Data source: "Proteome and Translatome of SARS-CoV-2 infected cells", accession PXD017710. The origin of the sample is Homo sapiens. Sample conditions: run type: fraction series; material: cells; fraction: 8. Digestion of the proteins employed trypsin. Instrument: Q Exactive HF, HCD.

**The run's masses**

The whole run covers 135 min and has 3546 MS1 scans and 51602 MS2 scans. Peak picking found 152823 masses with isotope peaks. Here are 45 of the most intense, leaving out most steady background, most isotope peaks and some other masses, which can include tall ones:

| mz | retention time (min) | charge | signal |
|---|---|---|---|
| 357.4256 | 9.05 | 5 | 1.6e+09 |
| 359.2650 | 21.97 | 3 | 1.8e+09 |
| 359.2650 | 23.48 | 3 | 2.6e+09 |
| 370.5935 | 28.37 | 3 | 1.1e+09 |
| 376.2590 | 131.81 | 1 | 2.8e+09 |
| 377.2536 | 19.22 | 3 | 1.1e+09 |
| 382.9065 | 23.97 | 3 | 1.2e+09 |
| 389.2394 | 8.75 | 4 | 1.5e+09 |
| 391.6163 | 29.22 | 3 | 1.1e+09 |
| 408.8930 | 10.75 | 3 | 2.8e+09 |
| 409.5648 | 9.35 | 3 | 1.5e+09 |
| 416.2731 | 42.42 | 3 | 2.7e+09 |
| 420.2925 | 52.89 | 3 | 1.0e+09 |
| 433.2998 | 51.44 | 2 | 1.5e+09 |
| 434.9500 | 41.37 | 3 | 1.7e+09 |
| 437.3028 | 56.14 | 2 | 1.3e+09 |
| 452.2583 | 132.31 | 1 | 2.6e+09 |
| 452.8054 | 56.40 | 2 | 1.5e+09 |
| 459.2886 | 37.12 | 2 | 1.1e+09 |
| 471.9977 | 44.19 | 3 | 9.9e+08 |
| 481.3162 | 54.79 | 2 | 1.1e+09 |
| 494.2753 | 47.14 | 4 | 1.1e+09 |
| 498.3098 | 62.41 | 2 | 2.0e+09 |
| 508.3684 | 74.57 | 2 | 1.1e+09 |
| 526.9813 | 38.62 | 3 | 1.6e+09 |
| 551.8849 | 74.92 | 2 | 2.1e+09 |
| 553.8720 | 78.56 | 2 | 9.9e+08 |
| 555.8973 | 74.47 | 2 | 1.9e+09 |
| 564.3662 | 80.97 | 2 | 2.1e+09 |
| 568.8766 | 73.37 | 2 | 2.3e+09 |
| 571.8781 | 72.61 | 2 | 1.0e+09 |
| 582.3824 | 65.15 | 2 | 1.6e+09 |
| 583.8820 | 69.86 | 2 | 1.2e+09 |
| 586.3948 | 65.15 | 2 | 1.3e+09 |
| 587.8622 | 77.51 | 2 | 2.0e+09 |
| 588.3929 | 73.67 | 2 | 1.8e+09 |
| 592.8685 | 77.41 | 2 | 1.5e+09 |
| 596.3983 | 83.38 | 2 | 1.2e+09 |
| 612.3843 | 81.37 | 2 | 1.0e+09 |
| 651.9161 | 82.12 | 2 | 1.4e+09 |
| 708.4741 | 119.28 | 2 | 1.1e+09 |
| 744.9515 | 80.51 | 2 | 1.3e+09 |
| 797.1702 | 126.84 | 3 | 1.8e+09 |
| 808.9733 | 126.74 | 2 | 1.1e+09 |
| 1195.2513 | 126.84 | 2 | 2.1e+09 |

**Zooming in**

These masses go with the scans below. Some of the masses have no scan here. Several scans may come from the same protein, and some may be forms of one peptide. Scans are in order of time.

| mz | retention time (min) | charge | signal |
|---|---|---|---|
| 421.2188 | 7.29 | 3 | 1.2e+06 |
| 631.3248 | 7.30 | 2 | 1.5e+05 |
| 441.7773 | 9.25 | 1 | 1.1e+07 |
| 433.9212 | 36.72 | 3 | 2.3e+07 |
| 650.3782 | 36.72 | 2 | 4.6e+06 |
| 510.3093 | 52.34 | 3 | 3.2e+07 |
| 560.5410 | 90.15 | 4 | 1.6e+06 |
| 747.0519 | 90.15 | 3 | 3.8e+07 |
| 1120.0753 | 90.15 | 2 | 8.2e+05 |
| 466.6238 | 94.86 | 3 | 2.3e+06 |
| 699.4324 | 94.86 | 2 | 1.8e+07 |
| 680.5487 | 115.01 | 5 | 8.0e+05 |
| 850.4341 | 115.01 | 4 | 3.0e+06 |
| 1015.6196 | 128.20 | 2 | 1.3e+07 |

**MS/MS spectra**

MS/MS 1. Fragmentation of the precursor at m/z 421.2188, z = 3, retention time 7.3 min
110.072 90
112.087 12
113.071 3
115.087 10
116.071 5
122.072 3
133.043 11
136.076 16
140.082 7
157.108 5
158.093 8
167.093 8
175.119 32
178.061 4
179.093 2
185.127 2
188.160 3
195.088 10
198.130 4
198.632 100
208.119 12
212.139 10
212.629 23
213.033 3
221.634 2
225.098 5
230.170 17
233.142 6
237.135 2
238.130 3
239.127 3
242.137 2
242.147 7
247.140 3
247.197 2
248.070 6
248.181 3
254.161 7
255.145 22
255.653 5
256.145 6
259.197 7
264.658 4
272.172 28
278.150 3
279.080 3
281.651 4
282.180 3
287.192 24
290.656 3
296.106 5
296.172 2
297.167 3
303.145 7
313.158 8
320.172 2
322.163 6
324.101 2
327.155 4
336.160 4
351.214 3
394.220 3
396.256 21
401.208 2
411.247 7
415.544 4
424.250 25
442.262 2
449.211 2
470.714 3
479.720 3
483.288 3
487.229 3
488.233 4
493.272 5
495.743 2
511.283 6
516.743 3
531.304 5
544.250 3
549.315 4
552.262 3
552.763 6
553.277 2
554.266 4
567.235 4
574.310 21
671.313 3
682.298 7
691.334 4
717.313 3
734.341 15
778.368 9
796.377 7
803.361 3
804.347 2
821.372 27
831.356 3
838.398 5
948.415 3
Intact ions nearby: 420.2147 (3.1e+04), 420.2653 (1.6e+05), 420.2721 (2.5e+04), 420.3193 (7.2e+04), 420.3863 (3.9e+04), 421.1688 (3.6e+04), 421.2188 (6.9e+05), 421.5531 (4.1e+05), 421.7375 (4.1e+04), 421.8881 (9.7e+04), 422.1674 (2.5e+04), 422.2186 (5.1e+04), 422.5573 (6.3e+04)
ID: [+229.1629]-GHSC[+57.0215]YRPR, probability 0.99
From: Small ribosomal subunit protein eS6 (RPS6, P62753)
Fragment ions: immonium H at 110.072 | immonium R-NH3 at 112.087 | immonium C(cam) at 133.043 | immonium Y at 136.076 | y1-H2O at 157.108 | y1-NH3 at 158.093 | y1 at 175.119 | b2 2+ at 212.629 | internal HS at 225.098 | intact tag at 230.170 | b3-H2O 2+ at 247.140 | internal SC[+57.0215] at 248.070 | y2-H2O at 254.161 | y2-NH3 at 255.145 | b3 2+ at 256.145 | a1 at 259.197 | y2 at 272.172 | b1 at 287.192 | internal C[+57.0215]Y-CO at 296.106 | y4 2+ at 296.172 | internal YR at 320.172 | internal C[+57.0215]Y at 324.101 | b4-H2O 2+ at 327.155 | b4 2+ at 336.160 | a2 at 396.256 | y3-NH3 at 411.247 | p-NH3 3+ at 415.544 | b2 at 424.250 | y7-NH3 2+ at 479.720 | a3 at 483.288 | b6-NH3 2+ at 487.229 | y7 2+ at 488.233 | b3-H2O at 493.272 | b6 2+ at 495.743 | b3 at 511.283 | internal SC[+57.0215]YR at 567.235 | y4-NH3 at 574.310 | b4 at 671.313 | y5-NH3 at 734.341 | y6-NH3 at 821.372 | y6 at 838.398

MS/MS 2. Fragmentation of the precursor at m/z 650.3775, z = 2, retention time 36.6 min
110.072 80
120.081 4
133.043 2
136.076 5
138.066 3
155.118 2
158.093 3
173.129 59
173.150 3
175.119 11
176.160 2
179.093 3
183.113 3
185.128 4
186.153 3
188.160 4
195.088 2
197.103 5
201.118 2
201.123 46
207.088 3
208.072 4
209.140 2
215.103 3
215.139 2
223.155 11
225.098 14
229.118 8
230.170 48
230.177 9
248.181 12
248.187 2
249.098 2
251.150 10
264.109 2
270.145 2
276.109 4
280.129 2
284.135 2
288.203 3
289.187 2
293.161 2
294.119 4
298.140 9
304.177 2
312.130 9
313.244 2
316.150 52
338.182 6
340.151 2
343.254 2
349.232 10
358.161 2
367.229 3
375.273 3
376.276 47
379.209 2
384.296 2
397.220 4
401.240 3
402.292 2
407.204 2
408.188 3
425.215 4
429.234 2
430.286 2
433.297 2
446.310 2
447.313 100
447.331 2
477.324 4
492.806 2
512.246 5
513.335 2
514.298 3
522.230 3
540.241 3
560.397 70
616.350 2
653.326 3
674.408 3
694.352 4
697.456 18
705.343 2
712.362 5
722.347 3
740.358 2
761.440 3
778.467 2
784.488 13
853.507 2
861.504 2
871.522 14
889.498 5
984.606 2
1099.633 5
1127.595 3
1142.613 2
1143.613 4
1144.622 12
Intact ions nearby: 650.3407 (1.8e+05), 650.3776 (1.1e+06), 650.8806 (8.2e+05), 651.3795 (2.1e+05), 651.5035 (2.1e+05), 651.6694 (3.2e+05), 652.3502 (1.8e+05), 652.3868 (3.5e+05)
ID: TVDLSSHLAK[+229.1629], probability 0.99
From: Dolichyl-diphosphooligosaccharide--protein glycosyltransferase subunit 1 (RPN1, P04843)
Fragment ions: immonium H at 110.072 | a2 at 173.129 | b2-H2O at 183.113 | internal LA at 185.128 | internal SH-CO at 197.103 | b2 at 201.123 | internal SH-H2O at 207.088 | internal VD at 215.103 | internal HL-CO at 223.155 | internal SH at 225.098 | internal DL at 229.118 | intact tag at 230.170 | internal HL at 251.150 | internal SSH-H2O at 294.119 | b3-H2O at 298.140 | internal SSH at 312.130 | b3 at 316.150 | internal SHL at 338.182 | y1 at 376.276 | a4 at 401.240 | internal LSSH at 425.215 | b4 at 429.234 | y2-NH3 at 430.286 | y2 at 447.313 | y7 2+ at 492.806 | y3 at 560.397 | y4 at 697.456 | a7 at 712.362 | b7-H2O at 722.347 | b7 at 740.358 | y5 at 784.488 | y6-H2O at 853.507 | y6 at 871.522 | y7 at 984.606 | y8 at 1099.633

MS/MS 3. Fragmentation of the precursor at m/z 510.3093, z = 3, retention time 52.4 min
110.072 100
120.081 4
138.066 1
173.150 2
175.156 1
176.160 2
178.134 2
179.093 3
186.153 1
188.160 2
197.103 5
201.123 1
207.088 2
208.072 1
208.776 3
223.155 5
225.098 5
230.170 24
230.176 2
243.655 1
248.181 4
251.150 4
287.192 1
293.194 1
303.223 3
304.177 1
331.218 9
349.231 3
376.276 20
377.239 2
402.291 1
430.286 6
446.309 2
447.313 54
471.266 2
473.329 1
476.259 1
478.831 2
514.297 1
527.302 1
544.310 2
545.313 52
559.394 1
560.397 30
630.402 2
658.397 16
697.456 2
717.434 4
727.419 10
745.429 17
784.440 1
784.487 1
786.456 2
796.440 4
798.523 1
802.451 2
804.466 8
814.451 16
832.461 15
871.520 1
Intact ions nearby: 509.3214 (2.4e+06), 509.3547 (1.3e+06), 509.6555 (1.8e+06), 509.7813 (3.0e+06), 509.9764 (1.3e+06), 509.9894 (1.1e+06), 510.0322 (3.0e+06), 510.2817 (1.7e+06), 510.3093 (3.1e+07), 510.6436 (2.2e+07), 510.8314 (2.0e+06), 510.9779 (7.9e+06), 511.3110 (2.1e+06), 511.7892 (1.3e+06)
Against scan 2, this peptide measures about 229.17 Da heavier. The peaks in common include that scan's y1, y2, y3, y4, y5 and y6. Shifted by that mass: scan 2's b2 to 430.286, b3 to 545.313, b4 to 658.397.
ID: [+229.1629]-TVDLSSHLAK[+229.1629], probability 0.99
From: Dolichyl-diphosphooligosaccharide--protein glycosyltransferase subunit 1 (RPN1, P04843)
Fragment ions: immonium H at 110.072 | internal SH-CO at 197.103 | internal LS at 201.123 | internal SH-H2O at 207.088 | internal HL-CO at 223.155 | internal SH at 225.098 | intact tag at 230.170 | internal HL at 251.150 | a1 at 303.223 | b1 at 331.218 | y4 2+ at 349.231 | y1 at 376.276 | a2 at 402.291 | b2 at 430.286 | y2 at 447.313 | b7-H2O 2+ at 476.259 | b3-H2O at 527.302 | b3 at 545.313 | y3 at 560.397 | a4 at 630.402 | b4 at 658.397 | y4 at 697.456 | a5 at 717.434 | b5-H2O at 727.419 | b5 at 745.429 | y5 at 784.487 | a6 at 804.466 | b6-H2O at 814.451 | b6 at 832.461 | y6 at 871.520

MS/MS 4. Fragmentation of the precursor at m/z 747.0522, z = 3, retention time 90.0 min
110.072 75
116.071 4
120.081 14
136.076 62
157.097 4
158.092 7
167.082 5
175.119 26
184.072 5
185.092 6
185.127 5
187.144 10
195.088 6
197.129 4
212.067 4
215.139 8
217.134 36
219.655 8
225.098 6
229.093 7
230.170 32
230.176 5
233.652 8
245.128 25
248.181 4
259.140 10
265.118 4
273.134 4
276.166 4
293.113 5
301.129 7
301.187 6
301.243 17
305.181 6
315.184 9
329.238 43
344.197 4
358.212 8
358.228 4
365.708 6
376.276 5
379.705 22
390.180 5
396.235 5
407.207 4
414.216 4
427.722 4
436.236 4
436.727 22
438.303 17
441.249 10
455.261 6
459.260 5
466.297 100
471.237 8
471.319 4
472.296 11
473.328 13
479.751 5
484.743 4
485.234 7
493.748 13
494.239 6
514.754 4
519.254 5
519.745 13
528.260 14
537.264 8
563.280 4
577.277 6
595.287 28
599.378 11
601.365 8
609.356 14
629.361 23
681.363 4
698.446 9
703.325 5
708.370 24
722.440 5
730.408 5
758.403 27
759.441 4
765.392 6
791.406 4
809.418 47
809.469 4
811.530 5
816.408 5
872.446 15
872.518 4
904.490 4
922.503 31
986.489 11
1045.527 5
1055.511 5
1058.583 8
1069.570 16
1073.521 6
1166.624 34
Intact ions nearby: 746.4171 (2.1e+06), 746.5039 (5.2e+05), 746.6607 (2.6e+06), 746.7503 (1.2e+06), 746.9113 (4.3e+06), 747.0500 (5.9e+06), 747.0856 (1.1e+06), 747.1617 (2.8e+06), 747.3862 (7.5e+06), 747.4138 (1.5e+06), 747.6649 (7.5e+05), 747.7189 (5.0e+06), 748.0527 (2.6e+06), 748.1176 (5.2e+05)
ID: [+229.1629]-VHYENNSPFLTITSMTR, probability 0.99
From: Dolichyl-diphosphooligosaccharide--protein glycosyltransferase subunit 1 (RPN1, P04843)
Fragment ions: immonium H at 110.072 | immonium F at 120.081 | immonium Y at 136.076 | internal SP-CO at 157.097 | y1-NH3 at 158.092 | internal SP-H2O at 167.082 | y1 at 175.119 | internal SP at 185.092 | internal LT-CO at 187.144 | internal LT-H2O at 197.129 | internal LT at 215.139 | internal PF-CO at 217.134 | internal NN at 229.093 | intact tag at 230.170 | b2 2+ at 233.652 | internal PF at 245.128 | y2-NH3 at 259.140 | internal YE-CO at 265.118 | internal HY-CO at 273.134 | y2 at 276.166 | internal YE at 293.113 | internal HY at 301.129 | a1 at 301.243 | b3 2+ at 315.184 | b1 at 329.238 | internal PFL at 358.212 | b4 2+ at 379.705 | y3-NH3 at 390.180 | y3 at 407.207 | b5-H2O 2+ at 427.722 | b5 2+ at 436.727 | a2 at 438.303 | internal PFLT at 459.260 | b2 at 466.297 | b6-H2O 2+ at 484.743 | b6-NH3 2+ at 485.234 | b6 2+ at 493.748 | y4 at 494.239 | b7-H2O 2+ at 528.260 | b7 2+ at 537.264 | y5-H2O at 577.277 | y5 at 595.287 | a3 at 601.365 | b3 at 629.361 | y6 at 708.370 | a4 at 730.408 | b4 at 758.403 | y7-H2O at 791.406 | y7 at 809.418 | b5 at 872.446 | y8-H2O at 904.490 | y8 at 922.503 | b6 at 986.489 | a7 at 1045.527 | b7-H2O at 1055.511 | y9 at 1069.570 | b7 at 1073.521 | y10 at 1166.624

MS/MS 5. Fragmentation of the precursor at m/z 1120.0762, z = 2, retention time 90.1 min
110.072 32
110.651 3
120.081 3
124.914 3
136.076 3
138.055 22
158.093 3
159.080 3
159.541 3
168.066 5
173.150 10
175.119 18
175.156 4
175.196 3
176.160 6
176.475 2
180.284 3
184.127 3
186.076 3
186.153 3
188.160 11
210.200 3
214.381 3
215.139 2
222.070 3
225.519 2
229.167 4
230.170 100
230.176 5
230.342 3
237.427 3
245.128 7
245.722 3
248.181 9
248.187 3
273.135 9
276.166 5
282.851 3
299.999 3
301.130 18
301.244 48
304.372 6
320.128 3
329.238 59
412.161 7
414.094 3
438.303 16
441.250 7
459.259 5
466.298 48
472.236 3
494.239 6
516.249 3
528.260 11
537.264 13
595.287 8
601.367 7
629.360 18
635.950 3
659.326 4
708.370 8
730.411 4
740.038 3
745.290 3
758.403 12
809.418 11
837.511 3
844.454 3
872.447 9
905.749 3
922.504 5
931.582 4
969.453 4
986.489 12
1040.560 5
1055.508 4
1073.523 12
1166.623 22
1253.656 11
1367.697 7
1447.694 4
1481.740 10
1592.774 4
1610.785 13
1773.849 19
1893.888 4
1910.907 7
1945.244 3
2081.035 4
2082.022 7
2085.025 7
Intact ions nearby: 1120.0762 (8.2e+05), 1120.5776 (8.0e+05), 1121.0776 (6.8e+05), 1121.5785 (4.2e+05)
Same neutral mass as scan 4, in a different charge state and at about the same time. The peaks in common include that scan's y1, y2, y4, y5, y6, y7, y8 and y10.
ID: [+229.1629]-VHYENNSPFLTITSMTR, probability 0.99
From: Dolichyl-diphosphooligosaccharide--protein glycosyltransferase subunit 1 (RPN1, P04843)
Fragment ions: immonium H at 110.072 | immonium F at 120.081 | immonium Y at 136.076 | y1-NH3 at 158.093 | y1 at 175.119 | internal LT at 215.139 | intact tag at 230.170 | internal PF at 245.128 | internal HY-CO at 273.135 | y2 at 276.166 | internal HY at 301.130 | a1 at 301.244 | internal TSM at 320.128 | b1 at 329.238 | a2 at 438.303 | internal PFLT at 459.259 | b2 at 466.298 | y4 at 494.239 | y5 at 595.287 | a3 at 601.367 | b3 at 629.360 | b9 2+ at 659.326 | y6 at 708.370 | a4 at 730.411 | b4 at 758.403 | y7 at 809.418 | a5 at 844.454 | b5 at 872.447 | y8 at 922.504 | b6 at 986.489 | b7-H2O at 1055.508 | b7 at 1073.523 | y10 at 1166.623 | y11 at 1253.656 | y12 at 1367.697 | y13 at 1481.740 | y14-H2O at 1592.774 | y14 at 1610.785 | y15 at 1773.849 | y16-NH3 at 1893.888 | y16 at 1910.907

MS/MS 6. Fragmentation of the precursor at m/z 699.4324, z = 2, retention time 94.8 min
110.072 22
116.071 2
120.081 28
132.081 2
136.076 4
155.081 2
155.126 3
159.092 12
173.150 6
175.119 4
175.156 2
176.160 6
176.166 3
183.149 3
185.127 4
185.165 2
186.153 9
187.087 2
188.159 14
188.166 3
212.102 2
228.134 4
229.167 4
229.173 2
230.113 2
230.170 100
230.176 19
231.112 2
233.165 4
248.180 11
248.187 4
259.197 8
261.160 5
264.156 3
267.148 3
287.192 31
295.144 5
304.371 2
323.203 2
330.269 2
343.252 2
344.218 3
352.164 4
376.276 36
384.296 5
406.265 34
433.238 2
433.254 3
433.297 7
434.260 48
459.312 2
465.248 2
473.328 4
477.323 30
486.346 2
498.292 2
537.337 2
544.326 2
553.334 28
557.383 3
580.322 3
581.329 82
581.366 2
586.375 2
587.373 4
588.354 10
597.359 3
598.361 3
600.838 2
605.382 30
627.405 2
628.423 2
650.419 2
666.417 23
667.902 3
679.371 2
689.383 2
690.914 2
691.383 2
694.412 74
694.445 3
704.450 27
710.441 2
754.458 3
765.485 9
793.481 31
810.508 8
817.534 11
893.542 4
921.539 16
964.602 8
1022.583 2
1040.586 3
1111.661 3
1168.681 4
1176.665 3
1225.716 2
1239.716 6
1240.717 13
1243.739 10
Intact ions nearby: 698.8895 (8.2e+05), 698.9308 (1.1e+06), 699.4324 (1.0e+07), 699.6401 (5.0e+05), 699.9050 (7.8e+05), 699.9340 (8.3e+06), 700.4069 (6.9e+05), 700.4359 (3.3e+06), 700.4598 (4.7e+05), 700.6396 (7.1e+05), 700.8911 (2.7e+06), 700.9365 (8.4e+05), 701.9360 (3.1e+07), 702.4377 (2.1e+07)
ID: [+229.1629]-GFFLVQTK[+229.1629], probability 0.99
From: Protein XRP2 (RP2, O75695)
Fragment ions: immonium F at 120.081 | internal QT-H2O at 212.102 | internal VQ at 228.134 | internal QT at 230.113 | intact tag at 230.170 | internal FL-CO at 233.165 | a1 at 259.197 | internal FL at 261.160 | internal FF-CO at 267.148 | b1 at 287.192 | internal FF at 295.144 | y4-NH3 2+ at 344.218 | y1 at 376.276 | a2 at 406.265 | b2 at 434.260 | y2-H2O at 459.312 | y2 at 477.323 | a3 at 553.334 | b3 at 581.329 | y3-H2O at 587.373 | y3-NH3 at 588.354 | y3 at 605.382 | a4 at 666.417 | p-NH3 2+ at 690.914 | b4 at 694.412 | y4 at 704.450 | a5 at 765.485 | b5 at 793.481 | y5 at 817.534 | a6 at 893.542 | b6 at 921.539 | y6 at 964.602 | b7 at 1022.583 | y7 at 1111.661

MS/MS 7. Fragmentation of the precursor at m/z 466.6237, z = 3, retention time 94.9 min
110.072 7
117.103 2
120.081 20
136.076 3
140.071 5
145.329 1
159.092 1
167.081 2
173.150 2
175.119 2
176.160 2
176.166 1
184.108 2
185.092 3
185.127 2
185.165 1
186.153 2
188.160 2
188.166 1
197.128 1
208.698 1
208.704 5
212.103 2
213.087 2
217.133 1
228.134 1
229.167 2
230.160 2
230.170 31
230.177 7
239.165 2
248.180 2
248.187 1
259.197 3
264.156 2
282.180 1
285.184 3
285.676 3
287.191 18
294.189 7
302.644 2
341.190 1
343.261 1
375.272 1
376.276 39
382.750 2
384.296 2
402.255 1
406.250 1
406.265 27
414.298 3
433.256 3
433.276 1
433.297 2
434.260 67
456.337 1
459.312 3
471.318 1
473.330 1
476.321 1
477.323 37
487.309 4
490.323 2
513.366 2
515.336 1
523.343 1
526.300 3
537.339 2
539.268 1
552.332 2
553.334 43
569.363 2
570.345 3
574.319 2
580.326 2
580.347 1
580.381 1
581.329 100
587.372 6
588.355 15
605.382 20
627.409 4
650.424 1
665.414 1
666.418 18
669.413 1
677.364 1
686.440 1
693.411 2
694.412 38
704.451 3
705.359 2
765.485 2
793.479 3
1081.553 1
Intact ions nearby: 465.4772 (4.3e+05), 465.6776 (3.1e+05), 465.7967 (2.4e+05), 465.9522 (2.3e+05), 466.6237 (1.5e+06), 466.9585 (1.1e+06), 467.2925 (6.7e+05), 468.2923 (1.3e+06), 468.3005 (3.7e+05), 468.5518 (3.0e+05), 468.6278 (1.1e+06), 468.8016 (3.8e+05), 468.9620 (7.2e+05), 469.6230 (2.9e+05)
Same neutral mass as scan 6, in a different charge state and at about the same time. Shared peaks include that scan's b2, b3, b4, b5, y1, y2, y3 and y4.
ID: [+229.1629]-GFFLVQTK[+229.1629], probability 0.99
From: Protein XRP2 (RP2, O75695)
Fragment ions: immonium F at 120.081 | internal VQ at 228.134 | y2-H2O 2+ at 230.160 | intact tag at 230.170 | y2 2+ at 239.165 | a1 at 259.197 | b1 at 287.191 | y3-H2O 2+ at 294.189 | y1 at 376.276 | a2 at 406.265 | b2 at 434.260 | y2-H2O at 459.312 | y2 at 477.323 | a3 at 553.334 | b3 at 581.329 | y3-H2O at 587.372 | y3-NH3 at 588.355 | y3 at 605.382 | a4 at 666.418 | y4-H2O at 686.440 | b4 at 694.412 | y4 at 704.451 | a5 at 765.485 | b5 at 793.479

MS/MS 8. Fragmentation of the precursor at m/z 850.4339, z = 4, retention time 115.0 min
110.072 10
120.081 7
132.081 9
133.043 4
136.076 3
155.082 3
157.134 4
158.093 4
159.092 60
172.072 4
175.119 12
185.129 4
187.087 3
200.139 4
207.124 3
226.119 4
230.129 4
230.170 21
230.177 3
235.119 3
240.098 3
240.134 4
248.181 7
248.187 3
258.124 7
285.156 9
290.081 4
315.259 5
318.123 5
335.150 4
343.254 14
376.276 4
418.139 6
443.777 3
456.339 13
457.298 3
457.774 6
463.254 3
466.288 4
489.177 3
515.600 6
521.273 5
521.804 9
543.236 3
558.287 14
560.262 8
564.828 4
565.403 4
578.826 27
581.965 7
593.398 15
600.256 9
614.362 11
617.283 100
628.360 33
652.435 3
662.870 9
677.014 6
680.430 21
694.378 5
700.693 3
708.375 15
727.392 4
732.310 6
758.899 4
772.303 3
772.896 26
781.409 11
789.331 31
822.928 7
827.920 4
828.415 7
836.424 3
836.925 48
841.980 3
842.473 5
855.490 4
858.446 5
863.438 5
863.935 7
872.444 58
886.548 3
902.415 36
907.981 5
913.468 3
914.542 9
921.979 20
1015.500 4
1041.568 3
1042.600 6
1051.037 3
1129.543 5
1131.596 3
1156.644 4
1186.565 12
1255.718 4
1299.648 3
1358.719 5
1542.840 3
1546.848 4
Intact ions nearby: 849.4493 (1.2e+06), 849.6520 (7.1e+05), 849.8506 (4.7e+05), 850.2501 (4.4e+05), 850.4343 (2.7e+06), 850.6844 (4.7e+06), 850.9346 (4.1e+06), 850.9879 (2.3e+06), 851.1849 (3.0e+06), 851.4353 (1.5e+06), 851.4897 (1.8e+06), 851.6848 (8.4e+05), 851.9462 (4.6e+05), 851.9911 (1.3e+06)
ID: [+229.1629]-LLHSPHQNVC[+57.0215]EQAVWALGNIIGDGPQC[+57.0215]R, probability 0.99
From: Importin subunit alpha-3 (KPNA4, O00629)
Fragment ions: immonium H at 110.072 | immonium C(cam) at 133.043 | internal GP at 155.082 | internal AL-CO at 157.134 | y1-NH3 at 158.093 | immonium W at 159.092 | internal GN at 172.072 | y1 at 175.119 | internal AL at 185.129 | internal PH-CO at 207.124 | internal PQ at 226.119 | internal WA-CO at 230.129 | intact tag at 230.170 | internal PH at 235.119 | internal WA at 258.124 | internal LGN at 285.156 | internal C[+57.0215]E at 290.081 | a1 at 315.259 | y2-NH3 at 318.123 | y2 at 335.150 | b1 at 343.254 | internal C[+57.0215]EQ at 418.139 | b2 at 456.339 | b6 2+ at 457.774 | internal C[+57.0215]EQA at 489.177 | b11 3+ at 515.600 | b7 2+ at 521.804 | y4-NH3 at 543.236 | b12 3+ at 558.287 | y4 at 560.262 | a3 at 565.403 | b8 2+ at 578.826 | b13 3+ at 581.965 | b3 at 593.398 | y5-NH3 at 600.256 | y5 at 617.283 | b9 2+ at 628.360 | a4 at 652.435 | b15 3+ at 677.014 | b4 at 680.430 | b16 3+ at 700.693 | b10 2+ at 708.375 | y6 at 732.310 | y7-NH3 at 772.303 | b11 2+ at 772.896 | y7 at 789.331 | b12-H2O 2+ at 827.920 | y15 2+ at 828.415 | b12 2+ at 836.925 | b13-H2O 2+ at 863.438 | y16 2+ at 863.935 | b13 2+ at 872.444 | a6 at 886.548 | y8 at 902.415 | b14-NH3 2+ at 913.468 | b6 at 914.542 | b14 2+ at 921.979 | y9 at 1015.500 | b7 at 1042.600 | y10 at 1129.543 | b8 at 1156.644 | y11 at 1186.565 | b9 at 1255.718 | y12 at 1299.648
Likely also present: [+229.1629]-LNLNGNWLLTASR (2+, m/z 850.99): b2 at 457.298 | b6 at 855.490 | b7 at 1041.568 | y10 at 1131.596 | y12 at 1358.719

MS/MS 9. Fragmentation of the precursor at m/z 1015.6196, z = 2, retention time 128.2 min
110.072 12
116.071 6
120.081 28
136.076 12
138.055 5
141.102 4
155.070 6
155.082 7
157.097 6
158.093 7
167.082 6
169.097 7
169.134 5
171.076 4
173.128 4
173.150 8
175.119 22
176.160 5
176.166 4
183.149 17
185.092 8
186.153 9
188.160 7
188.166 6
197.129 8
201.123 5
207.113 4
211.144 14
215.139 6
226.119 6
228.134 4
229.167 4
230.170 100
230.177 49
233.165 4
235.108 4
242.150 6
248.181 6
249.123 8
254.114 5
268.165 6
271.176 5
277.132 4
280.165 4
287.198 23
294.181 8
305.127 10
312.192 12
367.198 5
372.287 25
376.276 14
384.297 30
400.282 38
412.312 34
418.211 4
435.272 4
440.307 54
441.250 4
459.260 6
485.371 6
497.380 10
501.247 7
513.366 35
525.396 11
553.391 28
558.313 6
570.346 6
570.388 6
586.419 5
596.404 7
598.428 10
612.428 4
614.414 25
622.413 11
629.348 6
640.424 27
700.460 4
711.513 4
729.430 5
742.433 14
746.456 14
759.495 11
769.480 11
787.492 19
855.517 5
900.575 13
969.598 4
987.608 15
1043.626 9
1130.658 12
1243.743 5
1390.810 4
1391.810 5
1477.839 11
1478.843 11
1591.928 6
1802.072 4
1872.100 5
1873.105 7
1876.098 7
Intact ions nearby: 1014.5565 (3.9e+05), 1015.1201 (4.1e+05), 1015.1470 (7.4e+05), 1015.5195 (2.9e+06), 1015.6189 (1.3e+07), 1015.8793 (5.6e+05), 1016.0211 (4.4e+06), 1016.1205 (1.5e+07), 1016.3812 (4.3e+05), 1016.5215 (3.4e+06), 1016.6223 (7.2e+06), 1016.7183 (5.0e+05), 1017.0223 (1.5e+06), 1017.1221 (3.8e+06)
ID: [+229.1629]-PLLSFISPSIPITFLR, probability 0.99
From: Importin subunit alpha-3 (KPNA4, O00629) (or a close relative)
Fragment ions: immonium F at 120.081 | y1-NH3 at 158.093 | y1 at 175.119 | intact tag at 230.170 | y2-NH3 at 271.176 | internal PIT-H2O at 294.181 | internal PIT at 312.192 | a2 at 412.312 | y3 at 435.272 | b2 at 440.307 | internal PITF at 459.260 | a3 at 525.396 | b3 at 553.391 | a4 at 612.428 | b4-H2O at 622.413 | b4 at 640.424 | y6-NH3 at 729.430 | y6 at 746.456 | a5 at 759.495 | b5-H2O at 769.480 | b5 at 787.492 | b6 at 900.575 | b7-H2O at 969.598 | b7 at 987.608 | y9 at 1043.626 | y10 at 1130.658 | y11 at 1243.743 | y12 at 1390.810 | y12 isotope at 1391.810 | y13 at 1477.839 | y13 isotope at 1478.843

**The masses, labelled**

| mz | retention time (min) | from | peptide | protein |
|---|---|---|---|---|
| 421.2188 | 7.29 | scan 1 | [+229.1629]-GHSC[+57.0215]YRPR | RPS6 |
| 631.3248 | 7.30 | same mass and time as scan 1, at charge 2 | [+229.1629]-GHSC[+57.0215]YRPR | RPS6 |
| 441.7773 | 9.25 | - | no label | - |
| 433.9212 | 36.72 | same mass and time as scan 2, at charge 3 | TVDLSSHLAK[+229.1629] | RPN1 |
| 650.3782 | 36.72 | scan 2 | TVDLSSHLAK[+229.1629] | RPN1 |
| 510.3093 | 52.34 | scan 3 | [+229.1629]-TVDLSSHLAK[+229.1629] | RPN1 |
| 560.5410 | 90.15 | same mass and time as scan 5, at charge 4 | [+229.1629]-VHYENNSPFLTITSMTR | RPN1 |
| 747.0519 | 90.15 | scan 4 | [+229.1629]-VHYENNSPFLTITSMTR | RPN1 |
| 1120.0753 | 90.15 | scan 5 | [+229.1629]-VHYENNSPFLTITSMTR | RPN1 |
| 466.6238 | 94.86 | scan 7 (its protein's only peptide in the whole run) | [+229.1629]-GFFLVQTK[+229.1629] | RP2 (rests on one peptide) |
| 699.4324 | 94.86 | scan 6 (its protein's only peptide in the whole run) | [+229.1629]-GFFLVQTK[+229.1629] | RP2 (rests on one peptide) |
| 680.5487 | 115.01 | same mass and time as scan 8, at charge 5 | [+229.1629]-LLHSPHQNVC[+57.0215]EQAVWALGNIIGDGPQC[+57.0215]R | KPNA4 |
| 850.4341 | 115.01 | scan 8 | [+229.1629]-LLHSPHQNVC[+57.0215]EQAVWALGNIIGDGPQC[+57.0215]R | KPNA4 |
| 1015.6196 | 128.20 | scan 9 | [+229.1629]-PLLSFISPSIPITFLR | KPNA4 (or a close relative) |

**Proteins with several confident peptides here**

- Scans 2, 3, 4 and 5: 2 peptides of Dolichyl-diphosphooligosaccharide--protein glycosyltransferase subunit 1 (RPN1, P04843). These scans cover residues 39-48 and 216-232 of its 607 residues.
- Scans 8 and 9: 2 peptides of Importin subunit alpha-3 (KPNA4, O00629). These scans cover residues 165-192 and 203-218 of its 521 residues. 1 of the peptides could also come from a close relative.